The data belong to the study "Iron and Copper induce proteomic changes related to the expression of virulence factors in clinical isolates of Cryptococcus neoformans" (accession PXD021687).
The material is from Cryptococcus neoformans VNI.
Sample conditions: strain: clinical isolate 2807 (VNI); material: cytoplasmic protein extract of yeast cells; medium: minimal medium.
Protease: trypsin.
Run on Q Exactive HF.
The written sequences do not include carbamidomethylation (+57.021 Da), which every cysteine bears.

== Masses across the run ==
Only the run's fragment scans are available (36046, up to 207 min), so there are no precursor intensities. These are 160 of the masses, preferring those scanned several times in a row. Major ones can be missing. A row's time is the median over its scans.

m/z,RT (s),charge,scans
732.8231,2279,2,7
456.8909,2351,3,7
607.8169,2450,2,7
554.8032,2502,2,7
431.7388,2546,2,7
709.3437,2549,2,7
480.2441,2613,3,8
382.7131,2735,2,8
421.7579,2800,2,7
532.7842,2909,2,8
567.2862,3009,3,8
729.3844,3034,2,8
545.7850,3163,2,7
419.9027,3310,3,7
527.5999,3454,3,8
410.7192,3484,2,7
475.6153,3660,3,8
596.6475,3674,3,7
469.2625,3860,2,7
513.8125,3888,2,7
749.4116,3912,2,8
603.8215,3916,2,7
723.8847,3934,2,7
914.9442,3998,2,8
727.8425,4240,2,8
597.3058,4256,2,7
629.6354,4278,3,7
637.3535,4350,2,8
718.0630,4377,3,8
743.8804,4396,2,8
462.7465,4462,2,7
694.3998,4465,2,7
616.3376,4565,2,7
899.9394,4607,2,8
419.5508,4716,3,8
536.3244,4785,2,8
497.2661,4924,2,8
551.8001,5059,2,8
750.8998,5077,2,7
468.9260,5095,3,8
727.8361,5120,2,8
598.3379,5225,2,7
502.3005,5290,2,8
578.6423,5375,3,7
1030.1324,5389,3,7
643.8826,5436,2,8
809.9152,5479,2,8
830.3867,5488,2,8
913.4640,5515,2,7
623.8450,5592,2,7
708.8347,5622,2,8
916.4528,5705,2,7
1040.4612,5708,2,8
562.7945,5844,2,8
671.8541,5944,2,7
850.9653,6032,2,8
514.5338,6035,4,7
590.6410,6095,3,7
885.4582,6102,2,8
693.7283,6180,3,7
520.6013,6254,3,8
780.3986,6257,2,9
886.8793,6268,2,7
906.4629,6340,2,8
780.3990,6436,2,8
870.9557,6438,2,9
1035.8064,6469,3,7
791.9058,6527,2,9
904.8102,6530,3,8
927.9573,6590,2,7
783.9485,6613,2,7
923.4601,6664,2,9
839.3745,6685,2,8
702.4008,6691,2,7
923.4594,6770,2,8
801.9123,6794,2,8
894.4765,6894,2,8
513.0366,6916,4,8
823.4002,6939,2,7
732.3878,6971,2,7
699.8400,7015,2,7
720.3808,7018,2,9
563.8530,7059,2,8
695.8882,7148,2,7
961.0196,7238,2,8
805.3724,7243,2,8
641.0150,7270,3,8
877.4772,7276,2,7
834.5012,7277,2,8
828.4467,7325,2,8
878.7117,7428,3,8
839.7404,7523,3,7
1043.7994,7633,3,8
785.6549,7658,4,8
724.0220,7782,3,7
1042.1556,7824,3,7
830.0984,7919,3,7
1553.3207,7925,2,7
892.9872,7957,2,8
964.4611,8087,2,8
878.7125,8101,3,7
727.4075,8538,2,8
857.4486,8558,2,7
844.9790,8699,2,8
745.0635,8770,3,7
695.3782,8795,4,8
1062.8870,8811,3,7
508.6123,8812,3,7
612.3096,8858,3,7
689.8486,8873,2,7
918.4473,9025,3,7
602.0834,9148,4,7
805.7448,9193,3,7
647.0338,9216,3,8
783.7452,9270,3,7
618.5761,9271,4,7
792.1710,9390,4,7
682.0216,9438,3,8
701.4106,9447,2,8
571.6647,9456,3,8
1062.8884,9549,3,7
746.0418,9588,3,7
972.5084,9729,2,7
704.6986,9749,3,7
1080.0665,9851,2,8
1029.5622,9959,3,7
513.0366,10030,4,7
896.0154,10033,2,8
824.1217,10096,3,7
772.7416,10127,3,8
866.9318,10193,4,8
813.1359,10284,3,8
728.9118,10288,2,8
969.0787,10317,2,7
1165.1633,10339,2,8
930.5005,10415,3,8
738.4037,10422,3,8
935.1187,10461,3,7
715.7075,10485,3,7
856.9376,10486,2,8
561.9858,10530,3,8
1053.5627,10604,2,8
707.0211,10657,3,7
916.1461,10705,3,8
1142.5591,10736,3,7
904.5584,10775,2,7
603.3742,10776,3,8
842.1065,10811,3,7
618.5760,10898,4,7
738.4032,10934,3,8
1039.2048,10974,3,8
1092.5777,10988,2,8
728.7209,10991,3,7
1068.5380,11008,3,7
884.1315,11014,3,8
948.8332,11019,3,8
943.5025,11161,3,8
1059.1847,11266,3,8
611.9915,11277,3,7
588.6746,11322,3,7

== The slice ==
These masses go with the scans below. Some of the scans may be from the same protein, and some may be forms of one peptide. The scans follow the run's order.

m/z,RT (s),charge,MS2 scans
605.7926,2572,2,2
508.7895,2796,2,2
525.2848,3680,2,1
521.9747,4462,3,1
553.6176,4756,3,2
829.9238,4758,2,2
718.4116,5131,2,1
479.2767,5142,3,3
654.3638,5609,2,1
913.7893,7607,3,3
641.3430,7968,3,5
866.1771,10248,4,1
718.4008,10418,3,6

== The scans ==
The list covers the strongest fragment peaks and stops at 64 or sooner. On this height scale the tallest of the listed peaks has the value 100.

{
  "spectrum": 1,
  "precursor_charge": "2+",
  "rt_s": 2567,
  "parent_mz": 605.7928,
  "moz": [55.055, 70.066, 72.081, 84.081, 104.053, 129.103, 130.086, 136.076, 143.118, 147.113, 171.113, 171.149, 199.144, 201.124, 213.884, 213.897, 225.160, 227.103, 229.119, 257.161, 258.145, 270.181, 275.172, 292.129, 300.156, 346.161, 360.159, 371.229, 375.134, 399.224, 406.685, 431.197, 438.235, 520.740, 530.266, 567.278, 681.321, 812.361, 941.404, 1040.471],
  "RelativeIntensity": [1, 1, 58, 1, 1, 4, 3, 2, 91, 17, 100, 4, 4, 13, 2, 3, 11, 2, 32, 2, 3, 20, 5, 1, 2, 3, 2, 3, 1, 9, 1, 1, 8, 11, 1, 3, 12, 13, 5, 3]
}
Best candidate: AVVEMNEYQK [99%]
Annotated peaks: {"72.081": "V immonium", "84.081": "K-NH3 immonium", "104.053": "M immonium", "129.103": "y1-H2O", "130.086": "y1-NH3", "136.076": "Y immonium", "143.118": "a2", "147.113": "y1", "171.113": "b2", "171.149": "int. VV-CO", "199.144": "int. VV", "201.124": "int. VE-CO", "229.119": "int. VE", "257.161": "y2-H2O", "258.145": "y2-NH3", "270.181": "b3", "275.172": "y2", "292.129": "int. YQ", "360.159": "int. VEM", "371.229": "a4", "375.134": "int. EMN", "399.224": "b4", "406.685": "y6++", "438.235": "y3", "520.740": "y8++", "530.266": "b5", "567.278": "y4", "681.321": "y5", "812.361": "y6", "941.404": "y7", "1040.471": "y8"}

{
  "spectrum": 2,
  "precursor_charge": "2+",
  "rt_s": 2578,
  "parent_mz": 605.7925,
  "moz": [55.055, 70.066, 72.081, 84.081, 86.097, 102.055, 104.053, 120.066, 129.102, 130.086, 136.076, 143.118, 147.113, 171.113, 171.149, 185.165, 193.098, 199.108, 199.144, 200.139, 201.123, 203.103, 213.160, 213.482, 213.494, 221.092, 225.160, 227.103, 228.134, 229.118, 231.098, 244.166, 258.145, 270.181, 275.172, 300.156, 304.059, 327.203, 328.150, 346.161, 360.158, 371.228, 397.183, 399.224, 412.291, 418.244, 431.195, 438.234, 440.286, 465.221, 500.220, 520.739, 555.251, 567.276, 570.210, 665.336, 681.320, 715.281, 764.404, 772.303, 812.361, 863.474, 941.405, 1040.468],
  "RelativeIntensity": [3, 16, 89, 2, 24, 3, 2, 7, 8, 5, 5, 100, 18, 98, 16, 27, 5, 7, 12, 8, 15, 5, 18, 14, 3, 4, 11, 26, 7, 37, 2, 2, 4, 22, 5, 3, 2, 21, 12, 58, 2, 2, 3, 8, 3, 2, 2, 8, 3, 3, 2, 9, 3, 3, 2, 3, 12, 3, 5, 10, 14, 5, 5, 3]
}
Same precursor as scan 1 and at about the same time. The peaks in common include that scan's y2, y3, y4, y5, y6, y7, y8 and y8++.
Best candidate: AVVEMNEYQK [99%]
Annotated peaks: {"72.081": "V immonium", "84.081": "K-NH3 immonium", "102.055": "E immonium", "104.053": "M immonium", "129.102": "y1-H2O", "130.086": "y1-NH3", "136.076": "Y immonium", "143.118": "a2", "147.113": "y1", "171.113": "b2", "171.149": "int. VV-CO", "199.144": "int. VV", "201.123": "int. VE-CO", "229.118": "int. VE", "258.145": "y2-NH3", "270.181": "b3", "275.172": "y2", "360.158": "int. VEM", "371.228": "a4", "399.224": "b4", "438.234": "y3", "520.739": "y8++", "567.276": "y4", "681.320": "y5", "812.361": "y6", "941.405": "y7", "1040.468": "y8"}

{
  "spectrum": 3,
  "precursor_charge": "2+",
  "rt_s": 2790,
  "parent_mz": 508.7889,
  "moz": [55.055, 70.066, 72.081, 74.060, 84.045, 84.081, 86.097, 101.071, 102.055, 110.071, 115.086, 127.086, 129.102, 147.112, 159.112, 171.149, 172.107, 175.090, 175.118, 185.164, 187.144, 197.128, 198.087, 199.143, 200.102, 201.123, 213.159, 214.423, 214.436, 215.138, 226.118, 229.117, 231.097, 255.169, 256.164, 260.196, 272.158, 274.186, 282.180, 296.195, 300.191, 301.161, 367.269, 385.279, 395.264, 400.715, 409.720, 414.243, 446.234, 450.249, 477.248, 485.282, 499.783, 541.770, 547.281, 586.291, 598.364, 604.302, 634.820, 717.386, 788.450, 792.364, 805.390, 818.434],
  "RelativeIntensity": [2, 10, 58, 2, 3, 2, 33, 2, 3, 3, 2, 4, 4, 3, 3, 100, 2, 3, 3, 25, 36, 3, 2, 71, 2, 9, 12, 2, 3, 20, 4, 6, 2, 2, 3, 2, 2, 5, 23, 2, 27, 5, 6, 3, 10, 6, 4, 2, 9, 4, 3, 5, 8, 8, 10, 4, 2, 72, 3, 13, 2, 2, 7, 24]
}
Best candidate: VVTIGTGDRV [99%]
Annotated peaks: {"72.081": "V immonium", "74.060": "T immonium", "86.097": "L/I immonium", "171.149": "a2", "187.144": "int. TI-CO", "197.128": "int. TI-H2O", "199.143": "b2", "201.123": "int. VT", "215.138": "int. TI", "272.158": "int. TIG", "274.186": "y2", "282.180": "b3-H2O", "300.191": "b3", "395.264": "b4-H2O", "400.715": "y8-H2O++", "409.720": "y8++", "446.234": "y4", "450.249": "b9++", "499.783": "precursor-H2O++", "547.281": "y5", "586.291": "y6-H2O", "604.302": "y6", "717.386": "y7", "818.434": "y8"}

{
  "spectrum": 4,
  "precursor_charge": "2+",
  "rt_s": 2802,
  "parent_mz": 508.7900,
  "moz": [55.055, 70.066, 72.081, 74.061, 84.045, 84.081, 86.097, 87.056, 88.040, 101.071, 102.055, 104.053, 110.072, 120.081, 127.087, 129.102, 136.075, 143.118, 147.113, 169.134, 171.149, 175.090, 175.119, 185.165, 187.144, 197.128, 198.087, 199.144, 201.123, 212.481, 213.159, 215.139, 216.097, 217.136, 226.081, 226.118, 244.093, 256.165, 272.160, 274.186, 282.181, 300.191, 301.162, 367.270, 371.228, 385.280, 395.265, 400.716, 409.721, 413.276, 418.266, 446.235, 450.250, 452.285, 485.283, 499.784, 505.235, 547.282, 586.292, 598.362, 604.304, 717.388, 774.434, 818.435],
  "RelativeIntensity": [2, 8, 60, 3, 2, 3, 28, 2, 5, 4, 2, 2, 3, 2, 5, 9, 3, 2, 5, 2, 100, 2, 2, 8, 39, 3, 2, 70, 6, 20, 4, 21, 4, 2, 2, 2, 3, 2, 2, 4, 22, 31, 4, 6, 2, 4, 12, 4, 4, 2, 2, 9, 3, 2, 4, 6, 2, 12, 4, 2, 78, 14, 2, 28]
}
The same precursor as scan 3 and at about the same time. Recurring here: that scan's b9++, y2, y4, y5, y6, y7, y8 and y8++.
Best candidate: VVTIGTGDRV [99%]
Annotated peaks: {"72.081": "V immonium", "74.061": "T immonium", "86.097": "L/I immonium", "88.040": "D immonium", "171.149": "a2", "187.144": "int. TI-CO", "197.128": "int. TI-H2O", "198.087": "int. GTG-H2O", "199.144": "b2", "201.123": "int. VT", "215.139": "int. TI", "216.097": "int. GTG", "272.160": "int. TIG", "274.186": "y2", "282.181": "b3-H2O", "300.191": "b3", "371.228": "int. VTIG", "385.280": "a4", "395.265": "b4-H2O", "400.716": "y8-H2O++", "409.721": "y8++", "413.276": "b4", "446.235": "y4", "450.250": "b9++", "452.285": "b5-H2O", "499.784": "precursor-H2O++", "547.282": "y5", "586.292": "y6-H2O", "604.304": "y6", "717.388": "y7", "818.435": "y8"}

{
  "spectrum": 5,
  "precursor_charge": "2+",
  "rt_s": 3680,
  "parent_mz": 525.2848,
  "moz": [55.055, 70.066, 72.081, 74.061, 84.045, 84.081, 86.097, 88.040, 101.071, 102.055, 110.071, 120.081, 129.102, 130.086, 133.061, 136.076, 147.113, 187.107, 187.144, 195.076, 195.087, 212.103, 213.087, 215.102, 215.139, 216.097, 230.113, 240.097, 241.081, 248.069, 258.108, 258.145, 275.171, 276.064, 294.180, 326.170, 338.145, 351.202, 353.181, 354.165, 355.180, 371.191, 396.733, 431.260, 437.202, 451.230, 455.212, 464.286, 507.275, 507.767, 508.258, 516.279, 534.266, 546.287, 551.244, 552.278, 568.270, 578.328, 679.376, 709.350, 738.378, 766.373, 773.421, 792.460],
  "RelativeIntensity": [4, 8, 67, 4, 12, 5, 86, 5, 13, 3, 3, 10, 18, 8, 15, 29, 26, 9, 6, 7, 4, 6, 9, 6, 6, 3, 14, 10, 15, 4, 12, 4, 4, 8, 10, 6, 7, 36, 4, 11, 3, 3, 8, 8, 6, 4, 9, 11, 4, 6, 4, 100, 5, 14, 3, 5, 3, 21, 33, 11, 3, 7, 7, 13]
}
Best candidate: QELTNIGFK [99%]
Annotated peaks: {"74.061": "T immonium", "84.045": "E-H2O immonium", "84.081": "K-NH3 immonium", "86.097": "L/I immonium", "101.071": "a1", "102.055": "E immonium", "120.081": "F immonium", "129.102": "y1-H2O", "130.086": "y1-NH3", "147.113": "y1", "187.144": "int. LT-CO", "215.139": "int. LT", "216.097": "int. TN", "230.113": "a2", "240.097": "b2-H2O", "241.081": "b2-NH3", "258.108": "b2", "294.180": "y2", "351.202": "y3", "353.181": "b3-H2O", "354.165": "b3-NH3", "371.191": "b3", "396.733": "y7++", "455.212": "b4-NH3", "464.286": "y4", "516.279": "precursor-H2O++", "568.270": "b5-H2O", "578.328": "y5", "679.376": "y6", "738.378": "b7-H2O", "792.460": "y7"}

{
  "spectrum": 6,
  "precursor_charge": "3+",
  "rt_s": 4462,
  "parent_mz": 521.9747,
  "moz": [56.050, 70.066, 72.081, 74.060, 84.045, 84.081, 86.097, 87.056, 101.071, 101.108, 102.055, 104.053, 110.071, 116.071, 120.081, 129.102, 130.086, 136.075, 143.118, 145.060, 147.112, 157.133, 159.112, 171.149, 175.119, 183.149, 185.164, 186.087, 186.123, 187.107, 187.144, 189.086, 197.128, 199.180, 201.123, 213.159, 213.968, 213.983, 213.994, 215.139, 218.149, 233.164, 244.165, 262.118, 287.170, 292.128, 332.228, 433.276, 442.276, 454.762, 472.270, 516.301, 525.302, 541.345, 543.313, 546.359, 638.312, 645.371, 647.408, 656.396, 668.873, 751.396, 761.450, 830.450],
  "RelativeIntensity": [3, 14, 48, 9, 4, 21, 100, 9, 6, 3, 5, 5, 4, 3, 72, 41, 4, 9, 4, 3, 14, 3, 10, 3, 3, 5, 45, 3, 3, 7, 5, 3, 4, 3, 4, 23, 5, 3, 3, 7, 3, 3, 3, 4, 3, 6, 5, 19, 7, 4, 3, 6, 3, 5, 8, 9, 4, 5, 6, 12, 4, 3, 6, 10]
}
Best candidate: KVVDTLFNTITGKK [99%]
Annotated peaks: {"72.081": "V immonium", "74.060": "y1++", "84.081": "K-NH3 immonium", "86.097": "L/I immonium", "87.056": "N immonium", "101.108": "a1", "120.081": "F immonium", "129.102": "y1-H2O", "130.086": "y1-NH3", "147.112": "y1", "186.123": "int. GK", "187.144": "int. TL-CO", "197.128": "int. TL-H2O", "215.139": "int. TL", "262.118": "int. FN", "287.170": "int. TGK", "332.228": "y3", "433.276": "y4", "454.762": "y8++", "516.301": "precursor-NH3+++", "525.302": "b5-H2O", "543.313": "b5", "546.359": "y5", "647.408": "y6", "656.396": "b6", "668.873": "y12++", "761.450": "y7"}

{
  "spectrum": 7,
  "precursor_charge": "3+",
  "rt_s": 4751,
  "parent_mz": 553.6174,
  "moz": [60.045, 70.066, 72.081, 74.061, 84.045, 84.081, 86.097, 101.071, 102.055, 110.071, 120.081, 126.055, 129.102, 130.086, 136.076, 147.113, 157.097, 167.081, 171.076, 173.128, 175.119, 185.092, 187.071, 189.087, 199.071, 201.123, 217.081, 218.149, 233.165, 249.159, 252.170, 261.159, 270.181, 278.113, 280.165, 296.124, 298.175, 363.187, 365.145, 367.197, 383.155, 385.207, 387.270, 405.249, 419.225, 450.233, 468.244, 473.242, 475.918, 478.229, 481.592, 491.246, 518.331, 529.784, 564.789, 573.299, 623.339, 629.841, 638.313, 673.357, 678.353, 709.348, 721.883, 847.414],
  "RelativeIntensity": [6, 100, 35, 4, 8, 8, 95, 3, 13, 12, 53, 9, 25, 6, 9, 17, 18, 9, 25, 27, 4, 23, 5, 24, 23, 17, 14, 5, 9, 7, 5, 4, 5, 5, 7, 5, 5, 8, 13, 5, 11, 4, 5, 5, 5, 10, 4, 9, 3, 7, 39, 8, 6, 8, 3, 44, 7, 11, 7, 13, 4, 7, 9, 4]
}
Best candidate: ESPSISIANHFLSEK [99%]
Annotated peaks: {"60.045": "S immonium", "70.066": "P immonium", "74.061": "y1++", "84.045": "E-H2O immonium", "84.081": "K-NH3 immonium", "86.097": "L/I immonium", "102.055": "a1", "110.071": "H immonium", "120.081": "F immonium", "129.102": "y1-H2O", "130.086": "y1-NH3", "147.113": "y1", "157.097": "int. SP-CO", "167.081": "int. SP-H2O", "173.128": "int. SI-CO", "185.092": "int. SP", "189.087": "a2", "199.071": "b2-H2O", "201.123": "int. SI", "217.081": "b2", "233.165": "int. FL-CO", "261.159": "int. FL", "280.165": "int. PSI-H2O", "296.124": "b3-H2O", "298.175": "int. PSI", "363.187": "y3", "383.155": "b4-H2O", "385.207": "int. SPSI", "473.242": "y8++", "481.592": "y13+++", "529.784": "y9++", "564.789": "y10-NH3++", "573.299": "y10++", "623.339": "y5", "629.841": "y11++", "673.357": "y12++", "721.883": "y13++"}
Probably co-isolated: IYKIPDGKPENVFAFSGEAK, charge 4, m/z 553.29; its peaks: y2 218.149, b3 405.249, y5 491.246, b4 518.331, y6 638.313, y7 709.348

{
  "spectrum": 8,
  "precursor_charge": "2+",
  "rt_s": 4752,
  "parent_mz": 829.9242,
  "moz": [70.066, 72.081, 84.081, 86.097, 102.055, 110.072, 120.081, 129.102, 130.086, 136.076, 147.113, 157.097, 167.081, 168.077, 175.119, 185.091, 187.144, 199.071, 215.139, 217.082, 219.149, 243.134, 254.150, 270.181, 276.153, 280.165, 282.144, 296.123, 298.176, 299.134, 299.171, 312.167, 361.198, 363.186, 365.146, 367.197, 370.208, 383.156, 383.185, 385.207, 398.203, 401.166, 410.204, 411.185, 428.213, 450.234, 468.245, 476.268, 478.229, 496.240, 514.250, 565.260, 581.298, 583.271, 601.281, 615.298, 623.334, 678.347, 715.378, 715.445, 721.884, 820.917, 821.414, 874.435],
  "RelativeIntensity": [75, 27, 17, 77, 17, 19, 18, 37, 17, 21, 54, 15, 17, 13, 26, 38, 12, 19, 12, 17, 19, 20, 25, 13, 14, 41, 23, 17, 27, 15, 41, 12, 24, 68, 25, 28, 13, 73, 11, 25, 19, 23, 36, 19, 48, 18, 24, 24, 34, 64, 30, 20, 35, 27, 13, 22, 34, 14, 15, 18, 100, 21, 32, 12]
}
Same neutral mass as scan 7, in a different charge state and at about the same time. The peaks in common include that scan's b2, y1, y3, y5 and y13++.
Best candidate: ESPSISIANHFLSEK [99%]
Annotated peaks: {"70.066": "P immonium", "84.081": "K-NH3 immonium", "86.097": "L/I immonium", "102.055": "a1", "110.072": "H immonium", "120.081": "F immonium", "129.102": "y1-H2O", "130.086": "y1-NH3", "147.113": "y1", "157.097": "int. SP-CO", "167.081": "int. SP-H2O", "185.091": "int. SP", "199.071": "b2-H2O", "217.082": "b2", "276.153": "y2", "280.165": "int. PSI-H2O", "296.123": "b3-H2O", "298.176": "int. PSI", "299.171": "int. IAN", "363.186": "y3", "383.156": "b4-H2O", "385.207": "int. SPSI", "401.166": "b4", "476.268": "y4", "496.240": "b5-H2O", "514.250": "b5", "583.271": "b6-H2O", "601.281": "b6", "623.334": "y5", "721.884": "y13++", "820.917": "precursor-H2O++", "821.414": "precursor-NH3++", "874.435": "y7"}

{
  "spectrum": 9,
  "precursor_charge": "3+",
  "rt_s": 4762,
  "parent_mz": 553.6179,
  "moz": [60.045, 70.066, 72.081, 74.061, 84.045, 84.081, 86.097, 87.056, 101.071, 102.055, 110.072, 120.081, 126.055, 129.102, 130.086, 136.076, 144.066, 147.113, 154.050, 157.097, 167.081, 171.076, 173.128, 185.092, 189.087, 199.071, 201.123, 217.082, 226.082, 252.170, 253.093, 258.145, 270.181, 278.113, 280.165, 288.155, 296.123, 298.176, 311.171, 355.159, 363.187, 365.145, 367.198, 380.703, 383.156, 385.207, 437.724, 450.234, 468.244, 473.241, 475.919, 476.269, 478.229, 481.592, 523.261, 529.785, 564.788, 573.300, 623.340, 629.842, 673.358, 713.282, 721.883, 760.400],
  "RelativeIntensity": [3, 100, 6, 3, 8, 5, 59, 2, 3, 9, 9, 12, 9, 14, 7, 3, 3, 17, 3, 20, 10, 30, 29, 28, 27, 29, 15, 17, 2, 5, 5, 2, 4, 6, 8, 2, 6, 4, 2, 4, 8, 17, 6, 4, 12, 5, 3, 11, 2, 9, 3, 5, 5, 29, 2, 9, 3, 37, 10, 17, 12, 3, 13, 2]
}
The same precursor as scan 7 and at about the same time. The peaks in common include that scan's y5, y8++, y9++, y10++, y11++, y12++, y13++ and y13+++.
Best candidate: ESPSISIANHFLSEK [99%]
Annotated peaks: {"60.045": "S immonium", "70.066": "P immonium", "74.061": "y1++", "84.045": "E-H2O immonium", "84.081": "K-NH3 immonium", "86.097": "L/I immonium", "87.056": "N immonium", "102.055": "a1", "110.072": "H immonium", "120.081": "F immonium", "129.102": "y1-H2O", "130.086": "y1-NH3", "147.113": "y1", "157.097": "int. SP-CO", "167.081": "int. SP-H2O", "173.128": "int. SI-CO", "185.092": "int. SP", "189.087": "a2", "199.071": "b2-H2O", "201.123": "int. SI", "217.082": "b2", "258.145": "y2-H2O", "280.165": "int. PSI-H2O", "288.155": "int. SIS", "296.123": "b3-H2O", "298.176": "int. PSI", "363.187": "y3", "380.703": "y6++", "383.156": "b4-H2O", "385.207": "int. SPSI", "437.724": "y7++", "473.241": "y8++", "476.269": "y4", "481.592": "y13+++", "529.785": "y9++", "564.788": "y10-NH3++", "573.300": "y10++", "623.340": "y5", "629.842": "y11++", "673.358": "y12++", "721.883": "y13++", "760.400": "y6"}

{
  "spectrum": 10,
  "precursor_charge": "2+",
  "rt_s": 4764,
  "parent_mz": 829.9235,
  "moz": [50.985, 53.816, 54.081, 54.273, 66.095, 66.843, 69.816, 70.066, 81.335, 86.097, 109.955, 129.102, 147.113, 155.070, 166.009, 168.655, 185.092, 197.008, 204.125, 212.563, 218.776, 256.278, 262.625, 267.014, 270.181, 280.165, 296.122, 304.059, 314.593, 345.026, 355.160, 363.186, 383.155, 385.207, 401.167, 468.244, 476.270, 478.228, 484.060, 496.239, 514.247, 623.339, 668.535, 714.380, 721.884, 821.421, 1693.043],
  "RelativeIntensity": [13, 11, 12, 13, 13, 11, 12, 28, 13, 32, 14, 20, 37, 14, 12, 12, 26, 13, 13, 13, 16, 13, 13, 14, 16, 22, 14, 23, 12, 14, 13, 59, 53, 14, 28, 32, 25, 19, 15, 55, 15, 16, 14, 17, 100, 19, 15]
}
Same neutral mass as scan 9, in a different charge state and at about the same time. Shared peaks include that scan's y1, y3, y4, y5 and y13++.
Best candidate: ESPSISIANHFLSEK [99%]
Annotated peaks: {"70.066": "P immonium", "86.097": "L/I immonium", "129.102": "y1-H2O", "147.113": "y1", "185.092": "int. SP", "296.122": "b3-H2O", "363.186": "y3", "383.155": "b4-H2O", "385.207": "int. SPSI", "401.167": "b4", "476.270": "y4", "496.239": "b5-H2O", "514.247": "b5", "623.339": "y5", "721.884": "y13++"}

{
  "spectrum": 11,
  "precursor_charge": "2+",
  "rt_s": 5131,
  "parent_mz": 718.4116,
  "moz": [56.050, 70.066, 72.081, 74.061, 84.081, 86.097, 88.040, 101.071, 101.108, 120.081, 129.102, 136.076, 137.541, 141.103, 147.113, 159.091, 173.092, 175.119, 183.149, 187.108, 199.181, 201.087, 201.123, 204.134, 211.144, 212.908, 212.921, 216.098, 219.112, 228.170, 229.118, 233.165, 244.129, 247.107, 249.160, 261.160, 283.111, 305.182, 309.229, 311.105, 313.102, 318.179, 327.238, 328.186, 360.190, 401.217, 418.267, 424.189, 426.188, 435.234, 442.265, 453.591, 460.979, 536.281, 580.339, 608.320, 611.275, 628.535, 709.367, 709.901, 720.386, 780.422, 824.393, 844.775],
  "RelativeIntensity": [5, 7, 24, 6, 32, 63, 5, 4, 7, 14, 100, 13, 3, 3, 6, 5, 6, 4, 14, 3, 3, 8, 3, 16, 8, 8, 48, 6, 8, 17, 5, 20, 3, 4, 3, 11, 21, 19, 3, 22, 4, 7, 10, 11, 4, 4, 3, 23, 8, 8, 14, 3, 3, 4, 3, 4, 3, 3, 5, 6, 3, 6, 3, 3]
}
Relative to scan 6, the neutral mass is about 128.09 Da lighter. Recurring here: that scan's y1. Shifted by that mass: scan 6's y3 to 204.134 (y2 here), y4 to 305.182 (y3 here), y5 to 418.267 (y4 here).
Best candidate: KVVDTLFNTITGK [99%]
Annotated peaks: {"72.081": "V immonium", "74.061": "T immonium", "84.081": "K-NH3 immonium", "86.097": "L/I immonium", "88.040": "D immonium", "101.108": "a1", "120.081": "F immonium", "129.102": "y1-H2O", "147.113": "y1", "187.108": "y2-NH3", "204.134": "y2", "211.144": "b2-NH3", "228.170": "b2", "305.182": "y3", "309.229": "b3-H2O", "327.238": "b3", "418.267": "y4", "442.265": "b4", "709.901": "precursor-NH3++", "780.422": "y7"}

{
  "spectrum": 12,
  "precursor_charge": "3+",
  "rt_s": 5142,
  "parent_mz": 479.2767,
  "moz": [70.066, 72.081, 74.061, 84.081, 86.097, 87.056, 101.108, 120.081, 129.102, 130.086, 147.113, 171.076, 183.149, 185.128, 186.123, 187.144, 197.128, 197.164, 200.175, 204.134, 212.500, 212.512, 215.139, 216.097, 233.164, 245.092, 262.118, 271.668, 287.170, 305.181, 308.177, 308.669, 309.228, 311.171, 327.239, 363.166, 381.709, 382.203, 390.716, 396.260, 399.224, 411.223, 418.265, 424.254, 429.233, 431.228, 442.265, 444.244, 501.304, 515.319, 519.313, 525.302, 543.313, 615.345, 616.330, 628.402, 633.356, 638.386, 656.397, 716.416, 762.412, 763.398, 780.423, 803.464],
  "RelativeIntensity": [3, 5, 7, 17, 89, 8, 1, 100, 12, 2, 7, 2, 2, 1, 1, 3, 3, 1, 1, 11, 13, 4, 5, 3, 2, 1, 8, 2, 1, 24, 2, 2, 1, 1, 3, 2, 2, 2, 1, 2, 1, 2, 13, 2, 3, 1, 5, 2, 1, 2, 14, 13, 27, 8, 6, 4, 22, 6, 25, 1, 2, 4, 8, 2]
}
The same neutral mass as scan 11, at another charge and at about the same time. Recurring here: scan 11's b3, b4, y1, y2, y3, y4 and y7.
Best candidate: KVVDTLFNTITGK [99%]
Annotated peaks: {"72.081": "V immonium", "74.061": "y1++", "84.081": "K-NH3 immonium", "86.097": "L/I immonium", "87.056": "N immonium", "101.108": "a1", "120.081": "F immonium", "129.102": "y1-H2O", "130.086": "y1-NH3", "147.113": "y1", "186.123": "y2-H2O", "187.144": "int. TL-CO", "197.128": "int. TL-H2O", "200.175": "a2", "204.134": "y2", "215.139": "int. TL", "216.097": "int. NT", "262.118": "int. FN", "287.170": "y3-H2O", "305.181": "y3", "308.177": "y6-H2O++", "308.669": "y6-NH3++", "309.228": "b3-H2O", "327.239": "b3", "363.166": "int. FNT", "381.709": "y7-H2O++", "382.203": "y7-NH3++", "390.716": "y7++", "418.265": "y4", "424.254": "b4-H2O", "429.233": "int. VDTL", "442.265": "b4", "501.304": "y5-H2O", "515.319": "a5", "519.313": "y5", "525.302": "b5-H2O", "543.313": "b5", "615.345": "y6-H2O", "616.330": "y6-NH3", "628.402": "a6", "633.356": "y6", "638.386": "b6-H2O", "656.397": "b6", "762.412": "y7-H2O", "763.398": "y7-NH3", "780.423": "y7", "803.464": "b7"}

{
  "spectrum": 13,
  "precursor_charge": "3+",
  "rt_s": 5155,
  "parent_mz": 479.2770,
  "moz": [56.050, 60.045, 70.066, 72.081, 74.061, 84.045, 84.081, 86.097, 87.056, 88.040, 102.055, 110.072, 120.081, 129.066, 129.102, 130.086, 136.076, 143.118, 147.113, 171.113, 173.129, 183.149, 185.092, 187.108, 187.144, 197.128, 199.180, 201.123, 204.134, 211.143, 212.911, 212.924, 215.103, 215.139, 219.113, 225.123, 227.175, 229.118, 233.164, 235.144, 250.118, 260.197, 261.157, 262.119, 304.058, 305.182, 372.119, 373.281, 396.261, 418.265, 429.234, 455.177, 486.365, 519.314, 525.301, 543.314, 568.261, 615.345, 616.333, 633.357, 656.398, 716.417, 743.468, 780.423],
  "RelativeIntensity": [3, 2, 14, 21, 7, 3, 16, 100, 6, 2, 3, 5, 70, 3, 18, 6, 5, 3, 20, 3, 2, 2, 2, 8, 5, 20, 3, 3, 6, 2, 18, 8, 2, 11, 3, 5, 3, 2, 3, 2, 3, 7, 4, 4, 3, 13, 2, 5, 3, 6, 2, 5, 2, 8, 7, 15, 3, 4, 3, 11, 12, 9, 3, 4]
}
The same neutral mass as scan 11, at another charge and at about the same time. Shared peaks include that scan's y1, y2, y3, y4 and y7.
Best candidate: KVVDTLFNTITGK [99%]
Annotated peaks: {"72.081": "V immonium", "74.061": "y1++", "84.081": "K-NH3 immonium", "86.097": "L/I immonium", "87.056": "N immonium", "88.040": "D immonium", "120.081": "F immonium", "129.102": "y1-H2O", "130.086": "y1-NH3", "147.113": "y1", "187.108": "y2-NH3", "187.144": "int. TL-CO", "197.128": "int. TL-H2O", "201.123": "y4-NH3++", "204.134": "y2", "211.143": "b2-NH3", "215.103": "int. VD", "215.139": "int. TL", "233.164": "int. LF-CO", "261.157": "int. LF", "262.119": "int. FN", "305.182": "y3", "418.265": "y4", "429.234": "int. VDTL", "519.314": "y5", "525.301": "b5-H2O", "543.314": "b5", "615.345": "y6-H2O", "616.333": "y6-NH3", "633.357": "y6", "656.398": "b6", "780.423": "y7"}

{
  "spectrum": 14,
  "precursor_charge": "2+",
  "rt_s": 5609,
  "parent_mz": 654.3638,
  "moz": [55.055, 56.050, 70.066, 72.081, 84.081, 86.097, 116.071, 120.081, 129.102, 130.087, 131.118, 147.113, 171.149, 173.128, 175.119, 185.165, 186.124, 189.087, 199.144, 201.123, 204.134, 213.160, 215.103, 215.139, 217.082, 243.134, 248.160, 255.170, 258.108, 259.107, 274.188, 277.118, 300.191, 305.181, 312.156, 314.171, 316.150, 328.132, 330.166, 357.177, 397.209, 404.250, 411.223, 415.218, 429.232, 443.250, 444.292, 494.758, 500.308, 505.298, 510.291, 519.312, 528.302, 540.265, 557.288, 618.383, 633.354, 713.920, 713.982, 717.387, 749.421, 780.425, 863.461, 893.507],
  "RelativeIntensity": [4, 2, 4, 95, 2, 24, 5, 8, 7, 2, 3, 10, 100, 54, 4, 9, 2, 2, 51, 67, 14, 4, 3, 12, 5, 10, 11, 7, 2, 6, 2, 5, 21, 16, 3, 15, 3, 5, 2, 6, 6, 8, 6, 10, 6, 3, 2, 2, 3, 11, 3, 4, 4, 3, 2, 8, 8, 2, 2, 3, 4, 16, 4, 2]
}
Relative to scan 12, this peptide measures about 128.10 Da lighter. Shared peaks include that scan's y1, y2, y3, y5, y6 and y7. Moved by the same mass: scan 12's b3 to 199.144 (b2 here), b4 to 314.171 (b3 here), b5 to 415.218 (b4 here), b6 to 528.302 (b5 here).
Best candidate: VVDTLFNTITGK [99%]
Annotated peaks: {"72.081": "V immonium", "84.081": "K-NH3 immonium", "86.097": "L/I immonium", "120.081": "F immonium", "129.102": "y1-H2O", "130.087": "y1-NH3", "147.113": "y1", "171.149": "a2", "186.124": "y2-H2O", "189.087": "int. DT-CO", "199.144": "b2", "204.134": "y2", "215.103": "int. VD", "215.139": "int. TL", "217.082": "int. DT", "305.181": "y3", "312.156": "int. DTL-H2O", "314.171": "b3", "316.150": "int. VDT", "330.166": "int. DTL", "397.209": "b4-H2O", "415.218": "b4", "429.232": "int. VDTL", "500.308": "a5", "510.291": "b5-H2O", "519.312": "y5", "528.302": "b5", "633.354": "y6", "780.425": "y7", "893.507": "y8"}

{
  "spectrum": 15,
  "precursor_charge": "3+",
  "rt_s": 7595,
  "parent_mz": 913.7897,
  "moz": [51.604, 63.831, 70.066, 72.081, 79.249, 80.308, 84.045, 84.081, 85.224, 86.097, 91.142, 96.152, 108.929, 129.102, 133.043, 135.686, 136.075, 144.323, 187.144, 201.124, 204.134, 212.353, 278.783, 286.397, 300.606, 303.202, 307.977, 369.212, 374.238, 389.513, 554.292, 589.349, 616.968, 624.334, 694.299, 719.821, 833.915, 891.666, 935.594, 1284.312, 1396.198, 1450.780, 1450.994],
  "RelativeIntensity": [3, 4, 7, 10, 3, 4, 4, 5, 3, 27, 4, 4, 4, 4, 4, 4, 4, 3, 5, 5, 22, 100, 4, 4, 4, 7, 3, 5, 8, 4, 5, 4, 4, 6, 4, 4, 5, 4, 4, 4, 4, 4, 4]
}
Best candidate: ISSVNALSAICEATGANIDEVSYAVGK [60%]
Annotated peaks: {"72.081": "V immonium", "84.045": "E-H2O immonium", "84.081": "K-NH3 immonium", "86.097": "L/I immonium", "129.102": "y1-H2O", "133.043": "C(cam) immonium", "136.075": "Y immonium", "201.124": "b2", "204.134": "y2", "303.202": "y3", "369.212": "b4-H2O", "374.238": "y4", "554.292": "b6-H2O", "624.334": "y6"}

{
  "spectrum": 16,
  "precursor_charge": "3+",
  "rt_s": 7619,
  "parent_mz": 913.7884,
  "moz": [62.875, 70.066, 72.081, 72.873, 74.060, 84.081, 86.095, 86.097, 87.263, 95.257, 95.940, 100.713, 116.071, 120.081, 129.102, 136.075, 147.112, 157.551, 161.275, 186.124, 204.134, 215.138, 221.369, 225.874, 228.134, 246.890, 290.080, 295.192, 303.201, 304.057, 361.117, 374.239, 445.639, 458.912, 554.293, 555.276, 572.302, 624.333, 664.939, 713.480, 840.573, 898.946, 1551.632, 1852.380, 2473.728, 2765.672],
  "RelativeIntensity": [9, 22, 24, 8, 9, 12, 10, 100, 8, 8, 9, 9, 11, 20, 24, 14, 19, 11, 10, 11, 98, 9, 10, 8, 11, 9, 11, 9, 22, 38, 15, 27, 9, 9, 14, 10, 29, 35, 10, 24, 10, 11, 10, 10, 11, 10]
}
Best candidate: ISSVNALSAICEATGANIDEVSYAVGK [60%]
Annotated peaks: {"72.081": "V immonium", "74.060": "y1++", "84.081": "K-NH3 immonium", "86.097": "L/I immonium", "129.102": "y1-H2O", "136.075": "Y immonium", "147.112": "y1", "186.124": "y2-H2O", "204.134": "y2", "228.134": "int. NI", "290.080": "int. CE", "303.201": "y3", "361.117": "int. CEA", "374.239": "y4", "554.293": "b6-H2O", "555.276": "b6-NH3", "572.302": "b6", "624.333": "y6"}

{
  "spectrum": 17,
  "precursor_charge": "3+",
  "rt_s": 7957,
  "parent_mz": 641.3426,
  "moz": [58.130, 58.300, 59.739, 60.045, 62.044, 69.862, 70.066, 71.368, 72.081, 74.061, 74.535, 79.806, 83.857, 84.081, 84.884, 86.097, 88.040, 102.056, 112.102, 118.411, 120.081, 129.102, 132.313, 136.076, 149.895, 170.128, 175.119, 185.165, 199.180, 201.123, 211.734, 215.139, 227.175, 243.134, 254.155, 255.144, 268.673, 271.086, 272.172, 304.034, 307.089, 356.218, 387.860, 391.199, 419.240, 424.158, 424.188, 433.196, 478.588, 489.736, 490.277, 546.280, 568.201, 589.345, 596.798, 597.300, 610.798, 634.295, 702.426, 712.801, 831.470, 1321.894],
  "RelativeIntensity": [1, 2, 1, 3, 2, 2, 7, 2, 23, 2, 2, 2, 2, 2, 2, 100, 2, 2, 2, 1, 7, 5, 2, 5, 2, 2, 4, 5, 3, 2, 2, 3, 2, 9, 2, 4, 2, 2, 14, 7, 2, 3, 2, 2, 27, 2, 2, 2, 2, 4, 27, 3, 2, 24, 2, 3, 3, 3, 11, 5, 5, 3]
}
Best candidate: no confident match

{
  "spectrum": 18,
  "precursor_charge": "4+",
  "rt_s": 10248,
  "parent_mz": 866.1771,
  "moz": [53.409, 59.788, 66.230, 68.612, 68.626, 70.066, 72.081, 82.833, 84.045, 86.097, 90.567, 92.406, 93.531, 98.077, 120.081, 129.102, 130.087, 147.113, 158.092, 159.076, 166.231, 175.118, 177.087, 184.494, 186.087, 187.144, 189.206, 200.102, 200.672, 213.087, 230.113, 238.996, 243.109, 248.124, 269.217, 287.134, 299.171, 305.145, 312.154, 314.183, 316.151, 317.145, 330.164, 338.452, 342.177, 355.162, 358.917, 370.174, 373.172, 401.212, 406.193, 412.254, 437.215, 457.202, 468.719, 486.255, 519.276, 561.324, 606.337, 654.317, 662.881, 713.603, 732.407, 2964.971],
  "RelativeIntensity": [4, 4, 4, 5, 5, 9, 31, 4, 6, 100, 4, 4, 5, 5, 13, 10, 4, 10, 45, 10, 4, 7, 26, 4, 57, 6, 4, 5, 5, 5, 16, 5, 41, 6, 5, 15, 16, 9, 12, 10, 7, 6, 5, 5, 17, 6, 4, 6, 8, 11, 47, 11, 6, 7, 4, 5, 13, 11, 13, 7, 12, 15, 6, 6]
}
Best candidate: unidentified

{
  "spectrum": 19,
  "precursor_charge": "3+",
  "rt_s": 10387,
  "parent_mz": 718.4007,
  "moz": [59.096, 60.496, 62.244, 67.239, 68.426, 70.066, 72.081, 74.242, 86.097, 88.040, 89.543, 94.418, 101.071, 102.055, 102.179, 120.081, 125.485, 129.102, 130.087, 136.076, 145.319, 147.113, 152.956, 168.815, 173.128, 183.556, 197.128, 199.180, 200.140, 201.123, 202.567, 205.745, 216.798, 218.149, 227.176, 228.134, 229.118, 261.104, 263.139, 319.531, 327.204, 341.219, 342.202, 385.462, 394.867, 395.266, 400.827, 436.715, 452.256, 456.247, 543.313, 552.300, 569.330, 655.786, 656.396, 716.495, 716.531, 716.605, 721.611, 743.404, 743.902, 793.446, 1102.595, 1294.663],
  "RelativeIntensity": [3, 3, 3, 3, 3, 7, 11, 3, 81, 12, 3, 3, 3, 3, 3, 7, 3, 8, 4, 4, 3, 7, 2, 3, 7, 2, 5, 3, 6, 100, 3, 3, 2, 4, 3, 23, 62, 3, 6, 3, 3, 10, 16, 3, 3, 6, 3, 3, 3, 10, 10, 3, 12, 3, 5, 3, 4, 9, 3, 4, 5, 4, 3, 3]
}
Best candidate: DILNLVYLSESLHLPEVAK [99%]
Annotated peaks: {"70.066": "P immonium", "72.081": "V immonium", "86.097": "L/I immonium", "88.040": "a1", "102.055": "E immonium", "129.102": "y1-H2O", "130.087": "y1-NH3", "136.076": "Y immonium", "147.113": "y1", "199.180": "int. IL-CO", "200.140": "y2-H2O", "201.123": "a2", "218.149": "y2", "227.176": "int. IL", "228.134": "int. LN", "229.118": "b2", "263.139": "int. VY", "327.204": "int. NLV", "341.219": "int. ILN", "342.202": "b3", "456.247": "b4", "543.313": "y5", "552.300": "b5-NH3", "569.330": "b5", "656.396": "y6", "743.404": "y13++", "743.902": "y13++ 13C"}

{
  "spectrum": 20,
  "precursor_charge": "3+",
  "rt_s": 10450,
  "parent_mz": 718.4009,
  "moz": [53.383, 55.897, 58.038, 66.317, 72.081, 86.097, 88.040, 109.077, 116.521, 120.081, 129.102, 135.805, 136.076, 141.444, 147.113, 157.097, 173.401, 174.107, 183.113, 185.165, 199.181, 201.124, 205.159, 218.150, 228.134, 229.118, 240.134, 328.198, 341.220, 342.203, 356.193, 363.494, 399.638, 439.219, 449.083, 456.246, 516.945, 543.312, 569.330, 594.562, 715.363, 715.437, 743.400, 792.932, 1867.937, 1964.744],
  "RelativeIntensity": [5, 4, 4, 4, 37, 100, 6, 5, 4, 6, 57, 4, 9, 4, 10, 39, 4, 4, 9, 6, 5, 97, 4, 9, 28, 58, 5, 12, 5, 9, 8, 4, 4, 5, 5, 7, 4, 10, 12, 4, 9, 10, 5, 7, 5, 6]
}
The same precursor as scan 19. Shared peaks include that scan's b2, b3, b4, b5, y1, y2, y5 and y13++.
Best candidate: DILNLVYLSESLHLPEVAK [90%]
Annotated peaks: {"72.081": "V immonium", "86.097": "L/I immonium", "88.040": "a1", "129.102": "y1-H2O", "136.076": "Y immonium", "147.113": "y1", "201.124": "a2", "218.150": "y2", "228.134": "int. LN", "229.118": "b2", "341.220": "int. ILN", "342.203": "b3", "439.219": "b4-NH3", "456.246": "b4", "543.312": "y5", "569.330": "b5", "743.400": "y13++", "792.932": "y14++"}

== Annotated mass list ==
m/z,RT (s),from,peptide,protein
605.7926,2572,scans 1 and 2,AVVEMNEYQK,UDP-glucose 6-dehydrogenase (J9VR87)
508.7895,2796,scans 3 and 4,VVTIGTGDRV,UDP-glucose 6-dehydrogenase (J9VR87)
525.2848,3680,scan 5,QELTNIGFK,UDP-glucose 6-dehydrogenase (J9VR87)
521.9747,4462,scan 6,KVVDTLFNTITGKK,UDP-glucose 6-dehydrogenase (J9VR87)
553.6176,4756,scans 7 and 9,ESPSISIANHFLSEK,UDP-glucose 6-dehydrogenase (J9VR87)
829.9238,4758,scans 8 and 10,ESPSISIANHFLSEK,UDP-glucose 6-dehydrogenase (J9VR87)
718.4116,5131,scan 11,KVVDTLFNTITGK,UDP-glucose 6-dehydrogenase (J9VR87)
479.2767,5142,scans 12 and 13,KVVDTLFNTITGK,UDP-glucose 6-dehydrogenase (J9VR87)
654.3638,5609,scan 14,VVDTLFNTITGK,UDP-glucose 6-dehydrogenase (J9VR87)
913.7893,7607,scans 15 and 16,ISSVNALSAICEATGANIDEVSYAVGK (uncertain),"UDP-glucose 6-dehydrogenase (J9VR87), if the peptide is right"
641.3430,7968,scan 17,unlabelled,-
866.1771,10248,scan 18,unlabelled,-
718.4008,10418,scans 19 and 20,DILNLVYLSESLHLPEVAK,UDP-glucose 6-dehydrogenase (J9VR87)

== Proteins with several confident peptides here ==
- Scans 1, 2, 3, 4, 5, 6, 7, 8, 9, 10, 11, 12, 13, 14, 19 and 20: 8 peptides of UDP-glucose 6-dehydrogenase (CNAG_04969, J9VR87). These scans cover residues 282-300, 304-313, 319-332, 349-363 and 450-468 of its 468 residues. Scans 15 and 16 may belong here too.